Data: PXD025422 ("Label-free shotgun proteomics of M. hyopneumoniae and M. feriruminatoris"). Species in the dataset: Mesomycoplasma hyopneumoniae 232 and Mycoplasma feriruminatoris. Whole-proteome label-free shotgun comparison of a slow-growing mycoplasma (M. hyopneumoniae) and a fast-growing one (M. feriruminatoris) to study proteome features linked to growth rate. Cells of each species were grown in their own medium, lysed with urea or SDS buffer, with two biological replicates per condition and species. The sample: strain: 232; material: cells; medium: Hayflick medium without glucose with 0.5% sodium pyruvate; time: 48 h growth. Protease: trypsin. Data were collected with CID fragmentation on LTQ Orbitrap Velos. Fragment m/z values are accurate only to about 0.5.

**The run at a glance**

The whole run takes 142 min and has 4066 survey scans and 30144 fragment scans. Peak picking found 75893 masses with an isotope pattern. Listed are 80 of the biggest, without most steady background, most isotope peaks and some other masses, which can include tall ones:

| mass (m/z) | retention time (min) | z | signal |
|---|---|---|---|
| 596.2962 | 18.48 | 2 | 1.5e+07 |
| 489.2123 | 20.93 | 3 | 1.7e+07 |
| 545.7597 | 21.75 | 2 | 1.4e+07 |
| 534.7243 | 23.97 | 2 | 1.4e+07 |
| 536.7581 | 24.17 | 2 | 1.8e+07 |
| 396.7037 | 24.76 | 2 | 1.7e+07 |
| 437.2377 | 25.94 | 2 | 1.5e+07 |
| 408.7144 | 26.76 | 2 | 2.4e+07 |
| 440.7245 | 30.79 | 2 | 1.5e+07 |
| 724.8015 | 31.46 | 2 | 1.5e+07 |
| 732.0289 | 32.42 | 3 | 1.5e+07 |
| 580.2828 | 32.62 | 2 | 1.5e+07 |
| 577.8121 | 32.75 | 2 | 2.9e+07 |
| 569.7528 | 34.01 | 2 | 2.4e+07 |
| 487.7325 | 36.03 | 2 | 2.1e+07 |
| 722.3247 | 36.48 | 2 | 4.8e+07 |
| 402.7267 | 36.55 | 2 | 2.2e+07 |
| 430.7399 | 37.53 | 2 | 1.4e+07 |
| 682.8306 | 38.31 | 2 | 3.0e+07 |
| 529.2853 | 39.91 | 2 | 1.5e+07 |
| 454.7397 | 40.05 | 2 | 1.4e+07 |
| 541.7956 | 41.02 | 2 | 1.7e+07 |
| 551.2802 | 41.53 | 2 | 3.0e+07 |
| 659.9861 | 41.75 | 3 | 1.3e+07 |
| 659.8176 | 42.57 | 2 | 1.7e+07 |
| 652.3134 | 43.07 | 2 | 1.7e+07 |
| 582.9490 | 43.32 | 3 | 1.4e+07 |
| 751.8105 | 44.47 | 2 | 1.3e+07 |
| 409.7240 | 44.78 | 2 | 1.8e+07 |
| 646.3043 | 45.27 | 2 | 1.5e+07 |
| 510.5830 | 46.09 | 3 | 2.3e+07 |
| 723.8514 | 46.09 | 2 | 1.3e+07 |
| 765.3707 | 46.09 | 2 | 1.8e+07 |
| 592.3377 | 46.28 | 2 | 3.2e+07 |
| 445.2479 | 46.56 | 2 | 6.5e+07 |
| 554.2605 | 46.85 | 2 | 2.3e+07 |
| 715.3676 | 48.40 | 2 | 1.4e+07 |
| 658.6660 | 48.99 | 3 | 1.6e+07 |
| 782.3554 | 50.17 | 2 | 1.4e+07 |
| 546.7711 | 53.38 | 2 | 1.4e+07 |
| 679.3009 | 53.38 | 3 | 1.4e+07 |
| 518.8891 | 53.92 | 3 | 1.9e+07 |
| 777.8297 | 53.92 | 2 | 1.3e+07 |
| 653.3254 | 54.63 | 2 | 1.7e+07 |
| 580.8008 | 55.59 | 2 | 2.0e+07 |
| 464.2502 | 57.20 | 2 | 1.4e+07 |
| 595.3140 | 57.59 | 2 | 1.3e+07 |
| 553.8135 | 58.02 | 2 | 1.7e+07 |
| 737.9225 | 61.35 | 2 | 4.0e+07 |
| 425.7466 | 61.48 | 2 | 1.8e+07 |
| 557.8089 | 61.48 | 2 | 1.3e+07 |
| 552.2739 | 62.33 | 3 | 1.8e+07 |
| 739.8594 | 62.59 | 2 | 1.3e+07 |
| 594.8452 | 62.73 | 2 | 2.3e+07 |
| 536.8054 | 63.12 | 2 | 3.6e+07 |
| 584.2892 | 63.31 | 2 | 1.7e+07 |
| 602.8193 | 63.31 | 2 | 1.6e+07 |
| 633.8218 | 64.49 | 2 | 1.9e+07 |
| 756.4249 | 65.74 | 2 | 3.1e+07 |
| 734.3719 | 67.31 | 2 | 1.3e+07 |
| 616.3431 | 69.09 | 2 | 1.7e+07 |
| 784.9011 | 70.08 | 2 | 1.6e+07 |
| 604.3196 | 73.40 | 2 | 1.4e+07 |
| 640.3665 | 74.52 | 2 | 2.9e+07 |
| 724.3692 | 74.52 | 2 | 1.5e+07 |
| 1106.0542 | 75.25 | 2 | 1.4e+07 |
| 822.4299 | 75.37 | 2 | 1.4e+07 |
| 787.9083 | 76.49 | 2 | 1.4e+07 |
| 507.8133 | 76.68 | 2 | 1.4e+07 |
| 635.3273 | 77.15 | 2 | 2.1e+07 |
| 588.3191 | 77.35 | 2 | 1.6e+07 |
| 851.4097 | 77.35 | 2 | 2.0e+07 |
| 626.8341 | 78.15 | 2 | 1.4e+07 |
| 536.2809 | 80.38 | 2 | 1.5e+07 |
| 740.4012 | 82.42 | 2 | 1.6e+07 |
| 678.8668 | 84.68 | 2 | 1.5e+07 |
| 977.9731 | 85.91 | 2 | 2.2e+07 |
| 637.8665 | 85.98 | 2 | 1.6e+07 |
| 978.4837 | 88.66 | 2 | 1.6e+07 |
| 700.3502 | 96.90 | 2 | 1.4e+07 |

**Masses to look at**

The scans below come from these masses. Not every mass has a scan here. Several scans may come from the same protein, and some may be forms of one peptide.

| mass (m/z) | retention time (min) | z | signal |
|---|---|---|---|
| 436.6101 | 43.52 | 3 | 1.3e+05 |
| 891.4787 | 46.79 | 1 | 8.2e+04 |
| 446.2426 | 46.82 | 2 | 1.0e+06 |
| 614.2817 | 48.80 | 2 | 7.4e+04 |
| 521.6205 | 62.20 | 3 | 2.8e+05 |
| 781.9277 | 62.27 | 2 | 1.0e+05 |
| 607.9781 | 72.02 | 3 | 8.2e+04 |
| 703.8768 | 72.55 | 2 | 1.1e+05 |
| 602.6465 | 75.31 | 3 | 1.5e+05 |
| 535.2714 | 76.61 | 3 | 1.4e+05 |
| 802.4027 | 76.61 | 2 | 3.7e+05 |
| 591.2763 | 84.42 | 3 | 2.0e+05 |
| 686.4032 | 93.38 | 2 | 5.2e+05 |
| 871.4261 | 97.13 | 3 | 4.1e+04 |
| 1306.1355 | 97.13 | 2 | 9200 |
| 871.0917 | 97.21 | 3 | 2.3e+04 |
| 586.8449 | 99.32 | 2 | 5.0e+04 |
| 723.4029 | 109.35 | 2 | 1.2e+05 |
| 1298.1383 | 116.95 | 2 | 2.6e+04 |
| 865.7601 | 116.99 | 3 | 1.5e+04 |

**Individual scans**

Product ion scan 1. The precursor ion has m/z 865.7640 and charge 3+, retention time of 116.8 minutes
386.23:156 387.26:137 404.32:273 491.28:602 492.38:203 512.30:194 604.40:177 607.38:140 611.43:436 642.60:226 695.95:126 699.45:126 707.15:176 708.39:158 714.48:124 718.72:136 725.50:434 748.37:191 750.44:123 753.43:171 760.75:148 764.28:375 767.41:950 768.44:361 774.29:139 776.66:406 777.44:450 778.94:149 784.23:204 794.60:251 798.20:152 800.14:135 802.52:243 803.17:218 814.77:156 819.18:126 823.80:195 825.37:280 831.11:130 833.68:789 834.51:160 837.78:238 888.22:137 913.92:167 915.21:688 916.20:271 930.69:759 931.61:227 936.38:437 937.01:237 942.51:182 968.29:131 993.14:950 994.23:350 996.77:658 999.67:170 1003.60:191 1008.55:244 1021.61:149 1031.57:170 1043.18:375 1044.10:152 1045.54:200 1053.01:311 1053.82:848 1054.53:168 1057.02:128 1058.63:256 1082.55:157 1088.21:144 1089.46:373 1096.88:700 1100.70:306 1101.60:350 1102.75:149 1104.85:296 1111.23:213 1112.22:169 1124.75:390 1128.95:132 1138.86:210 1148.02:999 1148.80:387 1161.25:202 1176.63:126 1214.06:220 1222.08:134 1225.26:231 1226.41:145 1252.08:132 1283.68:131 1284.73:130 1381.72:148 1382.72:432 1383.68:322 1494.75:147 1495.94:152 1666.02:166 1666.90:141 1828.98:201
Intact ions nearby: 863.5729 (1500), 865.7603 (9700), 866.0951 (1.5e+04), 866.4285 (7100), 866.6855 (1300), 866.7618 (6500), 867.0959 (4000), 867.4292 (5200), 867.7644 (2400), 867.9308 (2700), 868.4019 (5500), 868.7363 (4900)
Ranking:
  DGEPIVNPSQDMVLGLYYLSQEK | 99%
Marked peaks:
  404.32 y3+ +QEK
  491.28 y4+ +S
  604.40 y5+ +L
  767.41 y6+ +Y
  930.69 y7+ +Y
  1100.70 y9+ +GL
  607.38 y10++ +L
  936.38 y16++
  993.14 y17++ +N
  1148.02 y20++ +PIV
  512.30 b5+
  611.43 b6+ +V
  725.50 b7+ +N
  1283.68 b12+
  642.60 b12++
  1382.72 b13+ +V
  1495.94 b14+ +L
  748.37 b14++
  1666.02 b16+ +GL
  833.68 b16++
  1828.98 b17+ +Y
  915.21 b17++
  996.77 b18++ +Y
  1053.01 b19++ +L
  1096.88 b20++ +S
  1225.26 b22++ +QE
  386.23 y3-H2O+
  750.44 y6-NH3+
  1082.55 y9-H2O+
  492.38 y4+ 13C
  768.44 y6+ 13C
  931.61 y7+ 13C
  1284.73 b12+ 13C
  1383.68 b13+ 13C
  1666.90 b16+ 13C

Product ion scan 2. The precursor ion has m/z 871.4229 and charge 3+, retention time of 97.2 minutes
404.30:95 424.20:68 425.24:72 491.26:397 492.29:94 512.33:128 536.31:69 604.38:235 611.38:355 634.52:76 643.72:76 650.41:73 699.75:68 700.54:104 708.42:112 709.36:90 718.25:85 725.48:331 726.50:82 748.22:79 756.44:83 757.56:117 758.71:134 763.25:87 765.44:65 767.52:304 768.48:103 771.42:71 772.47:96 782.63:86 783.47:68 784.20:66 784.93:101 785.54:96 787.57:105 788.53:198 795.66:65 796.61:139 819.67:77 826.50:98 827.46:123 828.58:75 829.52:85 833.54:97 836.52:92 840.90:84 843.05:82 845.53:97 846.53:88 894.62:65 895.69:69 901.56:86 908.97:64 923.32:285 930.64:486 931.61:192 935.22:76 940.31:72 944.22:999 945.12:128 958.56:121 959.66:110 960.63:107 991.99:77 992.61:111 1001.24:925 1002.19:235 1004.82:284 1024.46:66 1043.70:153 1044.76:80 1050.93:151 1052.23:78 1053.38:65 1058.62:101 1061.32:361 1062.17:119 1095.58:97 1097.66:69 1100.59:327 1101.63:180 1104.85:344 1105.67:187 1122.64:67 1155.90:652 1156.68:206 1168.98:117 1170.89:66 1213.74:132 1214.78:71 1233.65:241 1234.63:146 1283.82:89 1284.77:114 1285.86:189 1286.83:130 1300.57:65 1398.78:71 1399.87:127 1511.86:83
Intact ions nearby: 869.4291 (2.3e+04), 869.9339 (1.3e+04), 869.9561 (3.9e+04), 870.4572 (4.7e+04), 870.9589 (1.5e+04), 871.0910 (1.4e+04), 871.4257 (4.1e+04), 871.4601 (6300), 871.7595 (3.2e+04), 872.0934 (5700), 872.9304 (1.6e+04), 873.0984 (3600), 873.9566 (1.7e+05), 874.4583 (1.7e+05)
Relative to scan 1, the neutral mass is about 16.98 Da heavier. Shared peaks include scan 1's b5+, b6+, y3+, y4+, y5+, y6+, y7+ and y9+. Moved by the same mass, divided by the ion's charge: scan 1's b12+ to 1300.57, b19++ to 1061.32, b22++ to 1233.65, y17++ to 1001.24.
Ranking:
  DGEPIVN(deam)PSQDM(ox)VLGLYYLSQEK | 60%
  DGEPIVNPSQ(deam)DM(ox)VLGLYYLSQEK | 25%
  DGEPIVNPSQDM(ox)VLGLYYLSQEK picked at isotope +1 | 5%
Marked peaks (first sequence):
  404.30 y3+ +QEK
  491.26 y4+ +S
  604.38 y5+ +L
  767.52 y6+ +Y
  930.64 y7+ +Y
  1043.70 y8+ +L
  1100.59 y9+ +G
  1213.74 y10+ +L
  895.69 y15++
  944.22 y16++ +P
  1001.24 y17++ +N(deam)
  1050.93 y18++ +V
  1155.90 y20++ +PI
  512.33 b5+
  611.38 b6+ +V
  1300.57 b12+
  700.54 b13++ +V
  785.54 b15++ +LG
  1061.32 b19++
  1104.85 b20++ +S
  1168.98 b21++ +Q
  1233.65 b22++ +E
  935.22 y16-H2O++
  708.42 b7-H2O+
  492.29 y4+ 13C
  768.48 y6+ 13C
  931.61 y7+ 13C
  1044.76 y8+ 13C
  1101.63 y9+ 13C
  1214.78 y10+ 13C

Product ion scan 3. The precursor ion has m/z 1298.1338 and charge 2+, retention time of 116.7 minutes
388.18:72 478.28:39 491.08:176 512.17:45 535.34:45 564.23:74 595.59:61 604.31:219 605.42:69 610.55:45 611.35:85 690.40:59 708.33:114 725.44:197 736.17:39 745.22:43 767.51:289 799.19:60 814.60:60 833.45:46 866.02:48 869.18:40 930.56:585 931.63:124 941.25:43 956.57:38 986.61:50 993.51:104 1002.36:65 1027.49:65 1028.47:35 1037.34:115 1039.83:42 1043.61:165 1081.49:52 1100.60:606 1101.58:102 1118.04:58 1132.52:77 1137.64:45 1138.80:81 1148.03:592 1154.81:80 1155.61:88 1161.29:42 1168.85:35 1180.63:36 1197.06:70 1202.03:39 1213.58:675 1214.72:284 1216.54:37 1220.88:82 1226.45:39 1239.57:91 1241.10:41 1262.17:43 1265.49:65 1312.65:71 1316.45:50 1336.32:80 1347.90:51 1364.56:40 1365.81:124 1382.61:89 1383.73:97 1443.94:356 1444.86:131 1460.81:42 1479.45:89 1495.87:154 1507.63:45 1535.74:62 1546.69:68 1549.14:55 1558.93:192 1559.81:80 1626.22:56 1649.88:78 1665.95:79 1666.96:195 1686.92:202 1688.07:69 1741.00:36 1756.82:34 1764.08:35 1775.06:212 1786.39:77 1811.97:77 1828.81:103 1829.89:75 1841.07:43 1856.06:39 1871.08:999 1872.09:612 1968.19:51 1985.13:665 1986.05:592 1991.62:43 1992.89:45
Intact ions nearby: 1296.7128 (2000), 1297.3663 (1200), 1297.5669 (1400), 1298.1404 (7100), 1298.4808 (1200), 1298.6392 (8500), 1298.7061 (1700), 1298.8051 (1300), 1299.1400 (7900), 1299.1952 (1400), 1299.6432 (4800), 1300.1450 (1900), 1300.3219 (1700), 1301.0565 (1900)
The same neutral mass as scan 1, in a different charge state and at about the same time. Shared peaks include scan 1's b16+, b17+, y4+, y5+, y6+, y7+, y9+ and y20++.
Ranking:
  DGEPIVNPSQDMVLGLYYLSQEK | 99%
Marked peaks:
  491.08 y4+
  604.31 y5+ +L
  767.51 y6+ +Y
  930.56 y7+ +Y
  1043.61 y8+ +L
  1100.60 y9+ +G
  1213.58 y10+ +L
  1443.94 y12+ +MV
  1558.93 y13+ +D
  1686.92 y14+ +Q
  1871.08 y16+ +PS
  1985.13 y17+ +N
  1148.03 y20++ +PIV
  512.17 b5+
  611.35 b6+ +V
  725.44 b7+ +N
  1037.34 b10+ +PSQ
  1382.61 b13+ +DMV
  1495.87 b14+ +L
  1665.95 b16+ +GL
  1828.81 b17+ +Y
  1138.80 y20-H2O++
  708.33 b7-NH3+
  1265.49 b12-H2O+
  1365.81 b13-NH3+
  1535.74 b15-NH3+
  1811.97 b17-NH3+
  605.42 y5+ 13C
  931.63 y7+ 13C
  1101.58 y9+ 13C
  1214.72 y10+ 13C
  1444.86 y12+ 13C
  1559.81 y13+ 13C
  1688.07 y14+ 13C
  1829.89 b17+ 13C
  1872.09 y16+ 13C
  1986.05 y17+ 13C

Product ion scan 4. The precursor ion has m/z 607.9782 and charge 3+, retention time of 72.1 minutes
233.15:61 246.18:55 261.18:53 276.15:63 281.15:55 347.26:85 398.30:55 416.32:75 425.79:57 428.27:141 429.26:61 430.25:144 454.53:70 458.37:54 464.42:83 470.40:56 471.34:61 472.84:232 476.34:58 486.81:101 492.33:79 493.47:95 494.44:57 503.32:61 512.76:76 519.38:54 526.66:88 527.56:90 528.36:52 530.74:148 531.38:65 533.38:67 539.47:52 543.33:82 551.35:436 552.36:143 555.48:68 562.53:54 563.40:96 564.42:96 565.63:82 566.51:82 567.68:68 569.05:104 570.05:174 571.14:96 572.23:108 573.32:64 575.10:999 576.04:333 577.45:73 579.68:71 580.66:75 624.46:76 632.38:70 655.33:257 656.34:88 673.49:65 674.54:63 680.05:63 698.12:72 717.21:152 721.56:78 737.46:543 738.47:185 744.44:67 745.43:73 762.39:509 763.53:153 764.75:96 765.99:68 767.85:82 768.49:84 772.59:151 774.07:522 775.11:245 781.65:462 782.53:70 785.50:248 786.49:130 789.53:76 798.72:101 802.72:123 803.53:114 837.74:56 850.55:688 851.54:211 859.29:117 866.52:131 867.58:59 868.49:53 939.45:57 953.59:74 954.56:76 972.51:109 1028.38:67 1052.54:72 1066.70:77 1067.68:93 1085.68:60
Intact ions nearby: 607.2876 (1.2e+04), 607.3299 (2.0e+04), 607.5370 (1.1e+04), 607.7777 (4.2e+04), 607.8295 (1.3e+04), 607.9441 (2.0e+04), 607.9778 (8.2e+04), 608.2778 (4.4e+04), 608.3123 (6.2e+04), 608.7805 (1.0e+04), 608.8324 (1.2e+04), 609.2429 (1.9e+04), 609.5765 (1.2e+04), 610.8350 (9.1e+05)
Ranking:
  M(ox)IEEENPIIWPHVAK | 99%
Marked peaks:
  551.35 y5+
  737.46 y6+ +W
  850.55 y7+ +I
  425.79 y7++
  530.74 y9++ +PI
  717.21 y12++ +EEN
  781.65 y13++ +E
  261.18 b2+ +M(ox)I
  519.38 b4+ +EE
  762.39 b6+ +EN
  859.29 b7+ +P
  430.25 b7++
  972.51 b8+ +I
  486.81 b8++
  1085.68 b9+ +I
  543.33 b9++
  533.38 y5-H2O+
  233.15 a2+
  552.36 y5+ 13C
  738.47 y6+ 13C
  763.53 b6+ 13C
  851.54 y7+ 13C

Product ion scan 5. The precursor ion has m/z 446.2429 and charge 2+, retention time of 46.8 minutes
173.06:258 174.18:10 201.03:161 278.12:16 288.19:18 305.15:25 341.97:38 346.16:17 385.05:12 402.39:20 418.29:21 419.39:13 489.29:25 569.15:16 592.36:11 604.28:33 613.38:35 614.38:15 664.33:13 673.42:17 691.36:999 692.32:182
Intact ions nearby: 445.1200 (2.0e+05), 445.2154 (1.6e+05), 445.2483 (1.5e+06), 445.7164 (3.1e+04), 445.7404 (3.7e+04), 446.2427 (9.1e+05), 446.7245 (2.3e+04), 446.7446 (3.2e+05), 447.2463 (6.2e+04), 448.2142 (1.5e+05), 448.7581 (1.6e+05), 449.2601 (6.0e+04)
Ranking:
  SISDALTGK | 99%
Marked peaks:
  305.15 y3+ +TGK
  418.29 y4+ +L
  489.29 y5+ +A
  604.28 y6+ +D
  691.36 y7+ +S
  201.03 b2+ +SI
  173.06 a2+
  692.32 y7+ 13C

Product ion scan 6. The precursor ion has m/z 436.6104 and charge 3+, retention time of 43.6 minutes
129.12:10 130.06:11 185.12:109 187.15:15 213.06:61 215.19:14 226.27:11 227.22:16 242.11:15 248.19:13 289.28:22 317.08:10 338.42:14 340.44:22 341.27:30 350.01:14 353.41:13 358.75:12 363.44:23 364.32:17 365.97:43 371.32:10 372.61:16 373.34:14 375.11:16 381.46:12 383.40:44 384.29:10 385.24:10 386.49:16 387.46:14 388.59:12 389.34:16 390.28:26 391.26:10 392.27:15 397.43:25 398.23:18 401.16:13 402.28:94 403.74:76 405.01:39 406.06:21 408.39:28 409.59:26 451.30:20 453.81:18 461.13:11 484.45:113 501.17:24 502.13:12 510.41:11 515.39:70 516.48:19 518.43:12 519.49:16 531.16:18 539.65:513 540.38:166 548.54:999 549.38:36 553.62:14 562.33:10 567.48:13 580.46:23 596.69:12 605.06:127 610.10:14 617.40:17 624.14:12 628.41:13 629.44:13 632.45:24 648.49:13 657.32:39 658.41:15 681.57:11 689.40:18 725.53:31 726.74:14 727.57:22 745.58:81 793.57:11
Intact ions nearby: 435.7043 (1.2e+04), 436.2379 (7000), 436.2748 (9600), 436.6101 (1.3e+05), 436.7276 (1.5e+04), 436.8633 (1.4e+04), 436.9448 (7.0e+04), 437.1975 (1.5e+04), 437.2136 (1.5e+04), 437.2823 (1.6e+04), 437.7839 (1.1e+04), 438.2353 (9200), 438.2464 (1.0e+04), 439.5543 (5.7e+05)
Ranking:
  VIQNKPIILNR | 99%
Marked peaks:
  289.28 y2+ +NR
  402.28 y3+ +L
  515.39 y4+ +I
  725.53 y6+ +PI
  363.44 y6++
  484.45 y8++ +NK
  548.54 y9++ +Q
  605.06 y10++ +I
  213.06 b2+ +VI
  341.27 b3+ +Q
  397.43 b7++
  185.12 a2+
  516.48 y4+ 13C

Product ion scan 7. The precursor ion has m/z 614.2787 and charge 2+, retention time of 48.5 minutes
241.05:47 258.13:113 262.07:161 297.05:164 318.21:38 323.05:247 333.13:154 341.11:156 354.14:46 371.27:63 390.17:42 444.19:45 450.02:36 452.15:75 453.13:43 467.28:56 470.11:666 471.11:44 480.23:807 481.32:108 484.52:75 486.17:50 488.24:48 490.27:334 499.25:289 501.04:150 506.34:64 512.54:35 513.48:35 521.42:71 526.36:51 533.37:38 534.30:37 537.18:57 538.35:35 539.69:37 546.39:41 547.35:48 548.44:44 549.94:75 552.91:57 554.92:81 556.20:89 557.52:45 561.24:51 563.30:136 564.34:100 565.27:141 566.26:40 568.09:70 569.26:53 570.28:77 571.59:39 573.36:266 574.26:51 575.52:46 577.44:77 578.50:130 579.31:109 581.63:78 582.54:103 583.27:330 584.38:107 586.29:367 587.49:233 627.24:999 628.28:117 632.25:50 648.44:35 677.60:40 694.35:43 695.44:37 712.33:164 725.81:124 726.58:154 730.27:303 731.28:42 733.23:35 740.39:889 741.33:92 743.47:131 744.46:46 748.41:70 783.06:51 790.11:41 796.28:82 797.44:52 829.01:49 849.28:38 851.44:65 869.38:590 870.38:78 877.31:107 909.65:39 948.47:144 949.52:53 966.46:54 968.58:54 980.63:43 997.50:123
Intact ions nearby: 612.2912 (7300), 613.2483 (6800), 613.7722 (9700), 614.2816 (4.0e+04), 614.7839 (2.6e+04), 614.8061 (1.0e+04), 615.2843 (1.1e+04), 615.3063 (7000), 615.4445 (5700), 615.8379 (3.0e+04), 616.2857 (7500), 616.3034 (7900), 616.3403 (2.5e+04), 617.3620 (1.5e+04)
Ranking:
  ETQELM(ox)FADK | 90%
Marked peaks:
  262.07 y2+ +DK
  333.13 y3+ +A
  480.23 y4+ +F
  627.24 y5+ +M(ox)
  740.39 y6+ +L
  869.38 y7+ +E
  997.50 y8+ +Q
  499.25 y8++
  488.24 b4+
  748.41 b6+ +LM(ox)
  966.46 b8+ +FA
  851.44 y7-H2O+
  341.11 b3-H2O+
  470.11 b4-H2O+
  583.27 b5-H2O+
  730.27 b6-H2O+
  877.31 b7-H2O+
  948.47 b8-H2O+
  481.32 y4+ 13C
  584.38 b5-H2O+ 13C
  628.28 y5+ 13C
  741.33 y6+ 13C
  870.38 y7+ 13C
  949.52 b8-H2O+ 13C

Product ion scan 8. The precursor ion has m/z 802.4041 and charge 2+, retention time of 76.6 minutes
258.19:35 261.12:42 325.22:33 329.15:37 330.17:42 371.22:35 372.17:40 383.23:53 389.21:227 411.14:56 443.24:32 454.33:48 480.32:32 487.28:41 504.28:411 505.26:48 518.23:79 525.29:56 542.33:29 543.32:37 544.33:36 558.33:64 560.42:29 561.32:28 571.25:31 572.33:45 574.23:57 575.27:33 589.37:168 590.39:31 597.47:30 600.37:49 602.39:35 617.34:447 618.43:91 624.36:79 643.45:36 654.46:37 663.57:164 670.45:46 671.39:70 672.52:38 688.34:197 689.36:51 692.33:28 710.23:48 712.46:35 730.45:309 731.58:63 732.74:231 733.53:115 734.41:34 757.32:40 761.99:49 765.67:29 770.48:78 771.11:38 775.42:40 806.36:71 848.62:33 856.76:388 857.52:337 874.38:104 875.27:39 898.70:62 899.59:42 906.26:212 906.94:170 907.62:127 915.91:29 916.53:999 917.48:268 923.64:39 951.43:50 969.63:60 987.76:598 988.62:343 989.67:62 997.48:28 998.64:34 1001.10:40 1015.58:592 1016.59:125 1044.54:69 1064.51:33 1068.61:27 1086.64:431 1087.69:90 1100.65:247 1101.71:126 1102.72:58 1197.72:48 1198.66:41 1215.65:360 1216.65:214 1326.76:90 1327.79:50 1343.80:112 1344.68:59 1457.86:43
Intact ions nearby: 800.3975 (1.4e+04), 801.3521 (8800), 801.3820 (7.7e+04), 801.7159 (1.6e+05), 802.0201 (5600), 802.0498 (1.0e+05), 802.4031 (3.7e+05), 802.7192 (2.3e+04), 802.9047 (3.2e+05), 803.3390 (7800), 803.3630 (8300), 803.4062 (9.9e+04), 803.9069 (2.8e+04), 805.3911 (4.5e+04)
Ranking:
  M(ox)LQEAVDALIDNQK | 99%
Marked peaks:
  504.28 y4+
  617.34 y5+ +I
  730.45 y6+ +L
  916.53 y8+ +DA
  1015.58 y9+ +V
  1086.64 y10+ +A
  1215.65 y11+ +E
  1343.80 y12+ +Q
  261.12 b2+ +M(ox)L
  518.23 b4+ +QE
  589.37 b5+ +A
  688.34 b6+ +V
  874.38 b8+ +DA
  1100.65 b10+ +LI
  1457.86 b13+ +DNQ
  258.19 y2-NH3+
  487.28 y4-NH3+
  600.37 y5-NH3+
  712.46 y6-H2O+
  997.48 y9-H2O+
  998.64 y9-NH3+
  1068.61 y10-H2O+
  1326.76 y12-NH3+
  663.57 y12-H2O++
  372.17 b3-NH3+
  571.25 b5-H2O+
  572.33 b5-NH3+
  670.45 b6-H2O+
  671.39 b6-NH3+
  775.42 a7+
  389.21 y3+ or b3+
  505.26 y4+ 13C
  590.39 b5+ 13C
  618.43 y5+ 13C
  689.36 b6+ 13C
  731.58 y6+ 13C
  875.27 b8+ 13C
  917.48 y8+ 13C
  1016.59 y9+ 13C
  1087.69 y10+ 13C
  1101.71 b10+ 13C
  1216.65 y11+ 13C
  1327.79 y12-NH3+ 13C
  1344.68 y12+ 13C

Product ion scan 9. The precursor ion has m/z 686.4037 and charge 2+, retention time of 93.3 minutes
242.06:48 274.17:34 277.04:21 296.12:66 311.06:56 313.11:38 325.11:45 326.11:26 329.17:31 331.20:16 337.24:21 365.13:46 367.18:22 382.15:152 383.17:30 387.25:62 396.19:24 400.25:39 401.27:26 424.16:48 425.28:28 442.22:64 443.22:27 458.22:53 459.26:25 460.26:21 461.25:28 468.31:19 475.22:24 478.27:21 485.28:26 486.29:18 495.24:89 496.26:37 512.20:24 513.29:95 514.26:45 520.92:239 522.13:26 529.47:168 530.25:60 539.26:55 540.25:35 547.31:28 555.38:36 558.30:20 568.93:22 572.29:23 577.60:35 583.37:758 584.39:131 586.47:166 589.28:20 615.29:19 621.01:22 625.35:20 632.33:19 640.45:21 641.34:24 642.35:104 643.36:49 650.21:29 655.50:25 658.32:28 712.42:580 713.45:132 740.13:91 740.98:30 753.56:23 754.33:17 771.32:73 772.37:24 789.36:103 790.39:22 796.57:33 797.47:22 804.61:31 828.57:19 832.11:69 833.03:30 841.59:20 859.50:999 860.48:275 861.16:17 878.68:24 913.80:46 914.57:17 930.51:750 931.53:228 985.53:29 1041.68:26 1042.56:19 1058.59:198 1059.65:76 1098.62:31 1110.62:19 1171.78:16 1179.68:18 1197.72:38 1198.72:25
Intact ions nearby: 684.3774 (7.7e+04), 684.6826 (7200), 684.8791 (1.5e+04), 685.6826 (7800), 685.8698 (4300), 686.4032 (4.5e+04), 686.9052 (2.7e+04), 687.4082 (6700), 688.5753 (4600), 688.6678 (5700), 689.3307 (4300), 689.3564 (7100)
Ranking:
  LSIQAFEPVLVR | 99%
Marked peaks:
  274.17 y2+ +VR
  387.25 y3+ +L
  583.37 y5+ +PV
  712.42 y6+ +E
  859.50 y7+ +F
  930.51 y8+ +A
  1058.59 y9+ +Q
  586.47 y10++ +I
  442.22 b4+
  513.29 b5+ +A
  789.36 b7+ +FE
  985.53 b9+ +PV
  1098.62 b10+ +L
  1197.72 b11+ +V
  468.31 y4-H2O+
  520.92 y9-H2O++
  296.12 b3-H2O+
  424.16 b4-H2O+
  495.24 b5-H2O+
  642.35 b6-H2O+
  771.32 b7-H2O+
  1179.68 b11-H2O+
  485.28 a5+
  584.39 y5+ 13C
  713.45 y6+ 13C
  790.39 b7+ 13C
  860.48 y7+ 13C
  931.53 y8+ 13C
  1059.65 y9+ 13C
  1198.72 b11+ 13C

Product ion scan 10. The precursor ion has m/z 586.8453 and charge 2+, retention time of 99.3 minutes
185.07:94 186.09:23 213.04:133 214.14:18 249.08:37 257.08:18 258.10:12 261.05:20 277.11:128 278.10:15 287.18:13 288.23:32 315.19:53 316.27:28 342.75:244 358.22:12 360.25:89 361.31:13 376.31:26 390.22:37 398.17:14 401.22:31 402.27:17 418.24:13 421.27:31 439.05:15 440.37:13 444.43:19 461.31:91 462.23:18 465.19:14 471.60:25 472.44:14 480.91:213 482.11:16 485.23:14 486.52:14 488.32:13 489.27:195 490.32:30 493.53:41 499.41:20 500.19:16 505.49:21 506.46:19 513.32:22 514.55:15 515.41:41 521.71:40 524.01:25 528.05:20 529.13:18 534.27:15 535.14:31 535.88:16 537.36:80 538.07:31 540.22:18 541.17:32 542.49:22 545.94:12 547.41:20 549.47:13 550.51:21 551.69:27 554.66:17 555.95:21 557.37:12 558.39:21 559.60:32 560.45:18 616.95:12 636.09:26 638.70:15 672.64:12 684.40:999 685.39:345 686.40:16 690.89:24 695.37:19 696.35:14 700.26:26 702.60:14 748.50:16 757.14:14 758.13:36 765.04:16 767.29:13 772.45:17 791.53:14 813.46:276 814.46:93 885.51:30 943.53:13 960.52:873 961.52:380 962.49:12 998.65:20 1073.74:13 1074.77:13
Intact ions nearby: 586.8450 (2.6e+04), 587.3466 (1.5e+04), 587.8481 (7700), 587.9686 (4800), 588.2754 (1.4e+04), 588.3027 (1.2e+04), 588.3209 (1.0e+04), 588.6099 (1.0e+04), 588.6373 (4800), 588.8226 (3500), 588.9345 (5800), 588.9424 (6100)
Ranking:
  VLFEPWIIR | 99%
Marked peaks:
  288.23 y2+ +IR
  401.22 y3+ +I
  684.40 y5+ +PW
  342.75 y5++
  813.46 y6+ +E
  960.52 y7+ +F
  480.91 y7++
  537.36 y8++ +L
  213.04 b2+ +VL
  360.25 b3+ +F
  489.27 b4+ +E
  885.51 b7+ +PWI
  185.07 a2+
  461.31 a4+
  558.39 a5+
  361.31 b3+ 13C
  490.32 b4+ 13C
  685.39 y5+ 13C
  814.46 y6+ 13C
  961.52 y7+ 13C

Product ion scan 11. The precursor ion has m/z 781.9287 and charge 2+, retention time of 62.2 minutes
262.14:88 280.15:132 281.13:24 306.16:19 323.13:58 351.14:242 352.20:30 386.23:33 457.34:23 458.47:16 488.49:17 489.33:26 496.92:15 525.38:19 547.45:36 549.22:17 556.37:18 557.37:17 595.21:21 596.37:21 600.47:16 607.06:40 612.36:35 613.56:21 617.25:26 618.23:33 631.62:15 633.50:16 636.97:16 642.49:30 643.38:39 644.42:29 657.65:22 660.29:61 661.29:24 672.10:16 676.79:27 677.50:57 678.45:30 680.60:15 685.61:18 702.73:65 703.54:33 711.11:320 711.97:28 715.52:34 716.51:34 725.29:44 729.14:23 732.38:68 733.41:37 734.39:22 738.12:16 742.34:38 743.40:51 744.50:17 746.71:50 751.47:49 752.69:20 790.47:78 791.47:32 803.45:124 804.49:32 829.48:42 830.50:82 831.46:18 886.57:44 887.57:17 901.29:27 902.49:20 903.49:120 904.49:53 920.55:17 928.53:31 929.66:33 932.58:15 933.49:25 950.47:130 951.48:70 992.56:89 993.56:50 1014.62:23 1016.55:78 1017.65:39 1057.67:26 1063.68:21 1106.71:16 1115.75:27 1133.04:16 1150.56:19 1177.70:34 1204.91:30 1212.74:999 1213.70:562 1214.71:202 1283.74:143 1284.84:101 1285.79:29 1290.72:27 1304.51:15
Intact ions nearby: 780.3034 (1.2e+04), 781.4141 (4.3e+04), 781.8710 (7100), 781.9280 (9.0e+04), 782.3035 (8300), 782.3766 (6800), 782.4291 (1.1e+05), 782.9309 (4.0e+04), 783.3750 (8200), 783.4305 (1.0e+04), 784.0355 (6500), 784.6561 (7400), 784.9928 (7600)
Ranking:
  AAHAPVIIIQNEMR | 99%
Marked peaks:
  306.16 y2+ +MR
  549.22 y4+ +NE
  790.47 y6+ +IQ
  903.49 y7+ +I
  1016.55 y8+ +I
  1212.74 y10+ +PV
  1283.74 y11+ +A
  711.11 y12++ +H
  280.15 b3+ +AAH
  351.14 b4+ +A
  547.45 b6+ +PV
  886.57 b9+ +III
  1014.62 b10+ +Q
  262.14 b3-H2O+
  323.13 a4+
  352.20 b4+ 13C
  791.47 y6+ 13C
  887.57 b9+ 13C
  904.49 y7+ 13C
  1017.65 y8+ 13C
  1213.70 y10+ 13C
  1284.84 y11+ 13C

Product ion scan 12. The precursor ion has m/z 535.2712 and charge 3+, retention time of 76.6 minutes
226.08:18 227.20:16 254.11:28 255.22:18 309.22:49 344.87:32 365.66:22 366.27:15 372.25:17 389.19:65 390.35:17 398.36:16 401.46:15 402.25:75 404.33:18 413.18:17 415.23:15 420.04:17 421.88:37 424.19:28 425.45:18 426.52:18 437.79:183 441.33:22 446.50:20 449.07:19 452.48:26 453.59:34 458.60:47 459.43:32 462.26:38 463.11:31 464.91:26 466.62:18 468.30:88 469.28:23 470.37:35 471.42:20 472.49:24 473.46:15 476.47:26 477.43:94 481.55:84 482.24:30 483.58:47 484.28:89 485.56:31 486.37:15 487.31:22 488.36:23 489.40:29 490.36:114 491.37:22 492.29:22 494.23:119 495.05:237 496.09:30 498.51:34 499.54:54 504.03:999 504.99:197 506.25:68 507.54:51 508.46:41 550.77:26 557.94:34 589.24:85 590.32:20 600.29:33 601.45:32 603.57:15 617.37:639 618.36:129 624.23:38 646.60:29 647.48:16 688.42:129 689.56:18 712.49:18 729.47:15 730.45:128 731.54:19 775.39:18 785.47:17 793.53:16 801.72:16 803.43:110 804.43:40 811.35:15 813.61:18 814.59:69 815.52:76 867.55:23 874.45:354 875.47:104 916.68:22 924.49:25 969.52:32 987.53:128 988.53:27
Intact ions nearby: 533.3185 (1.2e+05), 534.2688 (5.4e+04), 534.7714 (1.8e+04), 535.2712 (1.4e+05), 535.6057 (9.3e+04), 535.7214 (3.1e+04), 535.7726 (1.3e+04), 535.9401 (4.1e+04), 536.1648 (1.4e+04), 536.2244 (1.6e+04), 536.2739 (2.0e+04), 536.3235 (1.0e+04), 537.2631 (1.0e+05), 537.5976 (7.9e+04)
The same neutral mass as scan 8, at another charge and at about the same time. The peaks in common include that scan's b5+, b6+, b8+, y5+ and y6+.
Ranking:
  M(ox)LQEAVDALIDNQK | 99%
Marked peaks:
  617.37 y5+
  730.45 y6+ +L
  589.24 b5+
  688.42 b6+ +V
  803.43 b7+ +D
  402.25 b7++
  874.45 b8+ +A
  437.79 b8++
  987.53 b9+ +L
  494.23 b9++
  969.52 b9-H2O+
  490.36 a4+
  590.32 b5+ 13C
  618.36 y5+ 13C
  689.56 b6+ 13C
  731.54 y6+ 13C
  804.43 b7+ 13C
  875.47 b8+ 13C
  988.53 b9+ 13C

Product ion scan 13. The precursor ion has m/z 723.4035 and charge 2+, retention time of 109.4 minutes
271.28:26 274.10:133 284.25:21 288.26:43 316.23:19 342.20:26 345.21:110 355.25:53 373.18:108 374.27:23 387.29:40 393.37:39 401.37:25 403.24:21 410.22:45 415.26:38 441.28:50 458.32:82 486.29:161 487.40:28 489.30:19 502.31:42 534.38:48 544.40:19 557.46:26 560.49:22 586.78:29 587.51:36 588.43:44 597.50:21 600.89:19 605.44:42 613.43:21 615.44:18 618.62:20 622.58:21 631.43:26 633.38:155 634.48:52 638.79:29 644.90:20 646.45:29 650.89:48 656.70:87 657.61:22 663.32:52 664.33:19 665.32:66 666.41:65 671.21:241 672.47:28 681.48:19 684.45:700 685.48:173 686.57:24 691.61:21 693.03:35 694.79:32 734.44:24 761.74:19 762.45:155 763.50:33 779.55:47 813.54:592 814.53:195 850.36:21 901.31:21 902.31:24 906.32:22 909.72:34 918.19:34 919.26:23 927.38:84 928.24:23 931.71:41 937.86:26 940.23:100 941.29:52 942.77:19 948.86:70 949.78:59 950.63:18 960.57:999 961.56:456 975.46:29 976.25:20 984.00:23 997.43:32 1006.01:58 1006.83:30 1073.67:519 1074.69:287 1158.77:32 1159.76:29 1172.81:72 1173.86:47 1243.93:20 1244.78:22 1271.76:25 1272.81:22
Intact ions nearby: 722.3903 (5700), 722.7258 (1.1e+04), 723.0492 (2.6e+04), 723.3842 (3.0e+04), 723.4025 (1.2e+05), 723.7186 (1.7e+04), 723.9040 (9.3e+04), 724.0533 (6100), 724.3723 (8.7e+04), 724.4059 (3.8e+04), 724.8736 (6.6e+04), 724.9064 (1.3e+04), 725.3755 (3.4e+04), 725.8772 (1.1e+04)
Relative to scan 10, this peptide measures about 273.12 Da heavier. The peaks in common include that scan's y2+, y3+, y5+, y6+ and y7+. Moved by the same mass: that scan's b2+ to 486.29 (b5+ here), b3+ to 633.38 (b6+ here), b4+ to 762.45 (b7+ here), b7+ to 1158.77 (b10+ here).
Ranking:
  MAAVLFEPWIIR | 99%
Marked peaks:
  288.26 y2+ +IR
  401.37 y3+ +I
  684.45 y5+ +PW
  813.54 y6+ +E
  960.57 y7+ +F
  1073.67 y8+ +L
  1172.81 y9+ +V
  274.10 b3+ +MAA
  373.18 b4+ +V
  486.29 b5+ +L
  633.38 b6+ +F
  762.45 b7+ +E
  1158.77 b10+ +PWI
  1271.76 b11+ +I
  271.28 y2-NH3+
  355.25 b4-H2O+
  615.44 b6-H2O+
  345.21 a4+
  458.32 a5+
  734.44 a7+
  374.27 b4+ 13C
  487.40 b5+ 13C
  634.48 b6+ 13C
  685.48 y5+ 13C
  763.50 b7+ 13C
  814.53 y6+ 13C
  961.56 y7+ 13C
  1074.69 y8+ 13C
  1159.76 b10+ 13C
  1173.86 y9+ 13C
  1272.81 b11+ 13C

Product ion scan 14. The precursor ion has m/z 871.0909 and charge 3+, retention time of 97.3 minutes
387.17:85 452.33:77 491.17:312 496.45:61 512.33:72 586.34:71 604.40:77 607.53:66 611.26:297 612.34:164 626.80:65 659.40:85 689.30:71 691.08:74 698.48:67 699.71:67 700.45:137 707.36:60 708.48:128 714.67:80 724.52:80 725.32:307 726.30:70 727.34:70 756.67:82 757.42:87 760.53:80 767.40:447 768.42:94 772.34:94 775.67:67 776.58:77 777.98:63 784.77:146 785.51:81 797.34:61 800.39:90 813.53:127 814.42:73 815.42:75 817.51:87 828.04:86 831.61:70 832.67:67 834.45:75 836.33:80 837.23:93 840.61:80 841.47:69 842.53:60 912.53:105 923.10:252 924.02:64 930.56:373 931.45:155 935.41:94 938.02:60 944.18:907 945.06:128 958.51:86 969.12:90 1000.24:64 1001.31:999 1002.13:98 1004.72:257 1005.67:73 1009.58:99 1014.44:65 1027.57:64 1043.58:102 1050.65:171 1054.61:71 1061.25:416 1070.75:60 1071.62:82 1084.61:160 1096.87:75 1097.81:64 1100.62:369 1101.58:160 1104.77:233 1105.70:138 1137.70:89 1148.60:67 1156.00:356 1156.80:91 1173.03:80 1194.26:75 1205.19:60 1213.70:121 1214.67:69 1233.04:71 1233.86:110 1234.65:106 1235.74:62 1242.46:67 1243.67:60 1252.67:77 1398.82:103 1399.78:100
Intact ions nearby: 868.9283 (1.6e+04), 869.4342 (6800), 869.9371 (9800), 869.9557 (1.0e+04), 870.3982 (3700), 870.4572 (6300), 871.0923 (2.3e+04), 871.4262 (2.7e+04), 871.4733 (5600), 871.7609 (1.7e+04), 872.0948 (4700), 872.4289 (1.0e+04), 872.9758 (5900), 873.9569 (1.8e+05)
Against scan 1, the neutral mass is about 15.98 Da heavier. Recurring here: that scan's b5+, b6+, b7+, y4+, y5+, y6+, y7+ and y9+. Moved by the same mass, divided by the ion's charge: scan 1's b14++ to 756.67, b17++ to 923.10, b18++ to 1004.72, b19++ to 1061.25, b20++ to 1104.77.
Ranking:
  DGEPIVNPSQDM(ox)VLGLYYLSQEK | 99%
Marked peaks:
  491.17 y4+
  604.40 y5+ +L
  767.40 y6+ +Y
  930.56 y7+ +Y
  1043.58 y8+ +L
  1100.62 y9+ +G
  1213.70 y10+ +L
  944.18 y16++
  1001.31 y17++ +N
  1050.65 y18++ +V
  1156.00 y20++ +PI
  512.33 b5+
  611.26 b6+ +V
  725.32 b7+ +N
  756.67 b14++
  784.77 b15++ +G
  923.10 b17++ +LY
  1004.72 b18++ +Y
  1061.25 b19++ +L
  1104.77 b20++ +S
  1233.04 b22++ +QE
  387.17 y3-NH3+
  586.34 y5-H2O+
  707.36 b7-H2O+
  726.30 b7+ 13C
  768.42 y6+ 13C
  931.45 y7+ 13C
  1101.58 y9+ 13C
  1214.67 y10+ 13C

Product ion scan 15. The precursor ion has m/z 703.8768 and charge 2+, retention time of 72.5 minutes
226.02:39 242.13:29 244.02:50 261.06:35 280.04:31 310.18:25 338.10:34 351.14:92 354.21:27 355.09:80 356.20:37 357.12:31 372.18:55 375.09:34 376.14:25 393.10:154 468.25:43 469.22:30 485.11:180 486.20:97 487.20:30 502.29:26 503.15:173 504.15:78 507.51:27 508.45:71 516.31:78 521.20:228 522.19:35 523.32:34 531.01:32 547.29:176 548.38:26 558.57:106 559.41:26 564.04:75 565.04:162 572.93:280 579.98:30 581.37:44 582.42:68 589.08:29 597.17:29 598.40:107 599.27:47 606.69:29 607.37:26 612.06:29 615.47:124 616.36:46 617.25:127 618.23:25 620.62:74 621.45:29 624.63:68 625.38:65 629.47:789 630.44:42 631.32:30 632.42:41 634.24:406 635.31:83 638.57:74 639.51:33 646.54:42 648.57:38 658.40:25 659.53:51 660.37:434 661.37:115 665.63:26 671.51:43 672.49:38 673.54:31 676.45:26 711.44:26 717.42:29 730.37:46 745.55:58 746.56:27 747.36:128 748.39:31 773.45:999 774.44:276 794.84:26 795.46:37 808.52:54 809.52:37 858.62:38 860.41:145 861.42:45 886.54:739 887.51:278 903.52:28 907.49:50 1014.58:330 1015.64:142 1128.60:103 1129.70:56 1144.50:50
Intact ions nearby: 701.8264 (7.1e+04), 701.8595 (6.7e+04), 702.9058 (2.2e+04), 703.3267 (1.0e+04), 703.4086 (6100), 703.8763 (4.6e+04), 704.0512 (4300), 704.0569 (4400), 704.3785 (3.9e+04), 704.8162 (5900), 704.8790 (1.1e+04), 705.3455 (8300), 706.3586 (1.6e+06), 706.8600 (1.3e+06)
Relative to scan 11, the neutral mass is about 156.10 Da lighter. Recurring here: scan 11's b3+, b4+, b6+, b9+ and b10+. Shifted by that mass: that scan's y4+ to 393.10 (y3+ here), y6+ to 634.24 (y5+ here), y7+ to 747.36 (y6+ here), y8+ to 860.41 (y7+ here).
Ranking:
  AAHAPVIIIQNEM | 99%
Marked peaks:
  393.10 y3+ +NEM
  521.20 y4+ +Q
  634.24 y5+ +I
  747.36 y6+ +I
  860.41 y7+ +I
  280.04 b3+ +AAH
  351.14 b4+ +A
  547.29 b6+ +PV
  660.37 b7+ +I
  773.45 b8+ +I
  886.54 b9+ +I
  1014.58 b10+ +Q
  1128.60 b11+ +N
  565.04 b11++
  629.47 b12++ +E
  261.06 y2-H2O+
  375.09 y3-H2O+
  503.15 y4-H2O+
  617.25 y5-NH3+
  730.37 y6-NH3+
  522.19 y4+ 13C
  548.38 b6+ 13C
  618.23 y5-NH3+ 13C
  635.31 y5+ 13C
  661.37 b7+ 13C
  748.39 y6+ 13C
  774.44 b8+ 13C
  861.42 y7+ 13C
  887.51 b9+ 13C
  1015.64 b10+ 13C
  1129.70 b11+ 13C

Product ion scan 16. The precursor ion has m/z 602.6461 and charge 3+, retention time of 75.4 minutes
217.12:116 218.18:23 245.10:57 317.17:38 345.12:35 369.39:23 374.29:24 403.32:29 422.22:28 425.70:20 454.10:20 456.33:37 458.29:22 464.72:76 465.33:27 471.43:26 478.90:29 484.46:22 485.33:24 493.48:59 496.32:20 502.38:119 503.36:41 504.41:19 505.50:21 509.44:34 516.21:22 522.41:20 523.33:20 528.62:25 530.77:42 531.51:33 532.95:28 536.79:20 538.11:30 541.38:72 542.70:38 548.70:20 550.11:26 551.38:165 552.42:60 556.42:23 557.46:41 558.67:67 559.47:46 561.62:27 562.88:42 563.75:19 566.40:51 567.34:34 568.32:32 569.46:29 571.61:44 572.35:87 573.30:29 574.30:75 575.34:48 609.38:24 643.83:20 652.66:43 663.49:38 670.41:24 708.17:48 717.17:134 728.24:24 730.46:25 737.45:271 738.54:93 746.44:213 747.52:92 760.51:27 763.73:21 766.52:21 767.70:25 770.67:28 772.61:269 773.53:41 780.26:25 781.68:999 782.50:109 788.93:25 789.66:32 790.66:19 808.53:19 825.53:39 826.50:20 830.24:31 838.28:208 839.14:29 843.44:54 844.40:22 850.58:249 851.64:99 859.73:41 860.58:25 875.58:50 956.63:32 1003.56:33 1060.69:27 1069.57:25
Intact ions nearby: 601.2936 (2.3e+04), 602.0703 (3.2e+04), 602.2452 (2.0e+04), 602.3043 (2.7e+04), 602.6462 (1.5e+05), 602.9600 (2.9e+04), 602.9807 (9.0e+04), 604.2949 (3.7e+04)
Relative to scan 4, this peptide measures about 16.00 Da lighter. The peaks in common include scan 4's y5+, y6+, y7+, y12++ and y13++. Shifted by that mass: scan 4's b2+ to 245.10, b6+ to 746.44, b7+ to 843.44, b9+ to 1069.57.
Ranking:
  MIEEENPIIWPHVAK | 99%
Marked peaks:
  551.38 y5+
  737.45 y6+ +W
  850.58 y7+ +I
  1060.69 y9+ +PI
  717.17 y12++ +EEN
  781.68 y13++ +E
  838.28 y14++ +I
  245.10 b2+ +MI
  374.29 b3+ +E
  746.44 b6+ +EEN
  843.44 b7+ +P
  1069.57 b9+ +II
  772.61 y13-H2O++
  217.12 a2+
  552.42 y5+ 13C
  738.54 y6+ 13C
  747.52 b6+ 13C
  844.40 b7+ 13C
  851.64 y7+ 13C

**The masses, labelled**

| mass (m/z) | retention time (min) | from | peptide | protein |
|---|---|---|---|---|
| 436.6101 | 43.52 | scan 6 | VIQNKPIILNR | rpoC |
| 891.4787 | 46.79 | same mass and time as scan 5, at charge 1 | SISDALTGK | rpoC |
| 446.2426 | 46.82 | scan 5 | SISDALTGK | rpoC |
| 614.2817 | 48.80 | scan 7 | ETQELM(ox)FADK | rpoC |
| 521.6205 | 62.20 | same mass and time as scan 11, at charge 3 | AAHAPVIIIQNEMR | rpoC |
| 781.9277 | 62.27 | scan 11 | AAHAPVIIIQNEMR | rpoC |
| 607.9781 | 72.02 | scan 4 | M(ox)IEEENPIIWPHVAK | rpoC |
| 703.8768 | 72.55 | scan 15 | AAHAPVIIIQNEM | rpoC |
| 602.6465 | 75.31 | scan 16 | MIEEENPIIWPHVAK | rpoC |
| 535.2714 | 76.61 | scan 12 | M(ox)LQEAVDALIDNQK | rpoC |
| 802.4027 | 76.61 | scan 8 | M(ox)LQEAVDALIDNQK | rpoC |
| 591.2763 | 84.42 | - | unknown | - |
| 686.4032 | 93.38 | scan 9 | LSIQAFEPVLVR | rpoC |
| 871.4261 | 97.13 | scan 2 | DGEPIVN(deam)PSQDM(ox)VLGLYYLSQEK (modification uncertain) | rpoC |
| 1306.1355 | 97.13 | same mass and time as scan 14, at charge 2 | DGEPIVNPSQDM(ox)VLGLYYLSQEK | rpoC |
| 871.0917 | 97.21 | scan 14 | DGEPIVNPSQDM(ox)VLGLYYLSQEK | rpoC |
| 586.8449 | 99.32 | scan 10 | VLFEPWIIR | rpoC |
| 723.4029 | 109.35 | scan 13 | MAAVLFEPWIIR | rpoC |
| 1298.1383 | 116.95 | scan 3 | DGEPIVNPSQDMVLGLYYLSQEK | rpoC |
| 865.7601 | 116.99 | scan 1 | DGEPIVNPSQDMVLGLYYLSQEK | rpoC |

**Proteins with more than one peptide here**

- Scans 1, 2, 3, 4, 5, 6, 7, 8, 9, 10, 11, 12, 13, 14, 15 and 16: 11 peptides of DNA-directed RNA polymerase subunit beta' (rpoC, Q5ZZS2, Mesomycoplasma hyopneumoniae). These scans cover residues 366-393, 409-417, 455-466, 483-508, 515-526, 562-571 and 578-600 of its 1412 residues.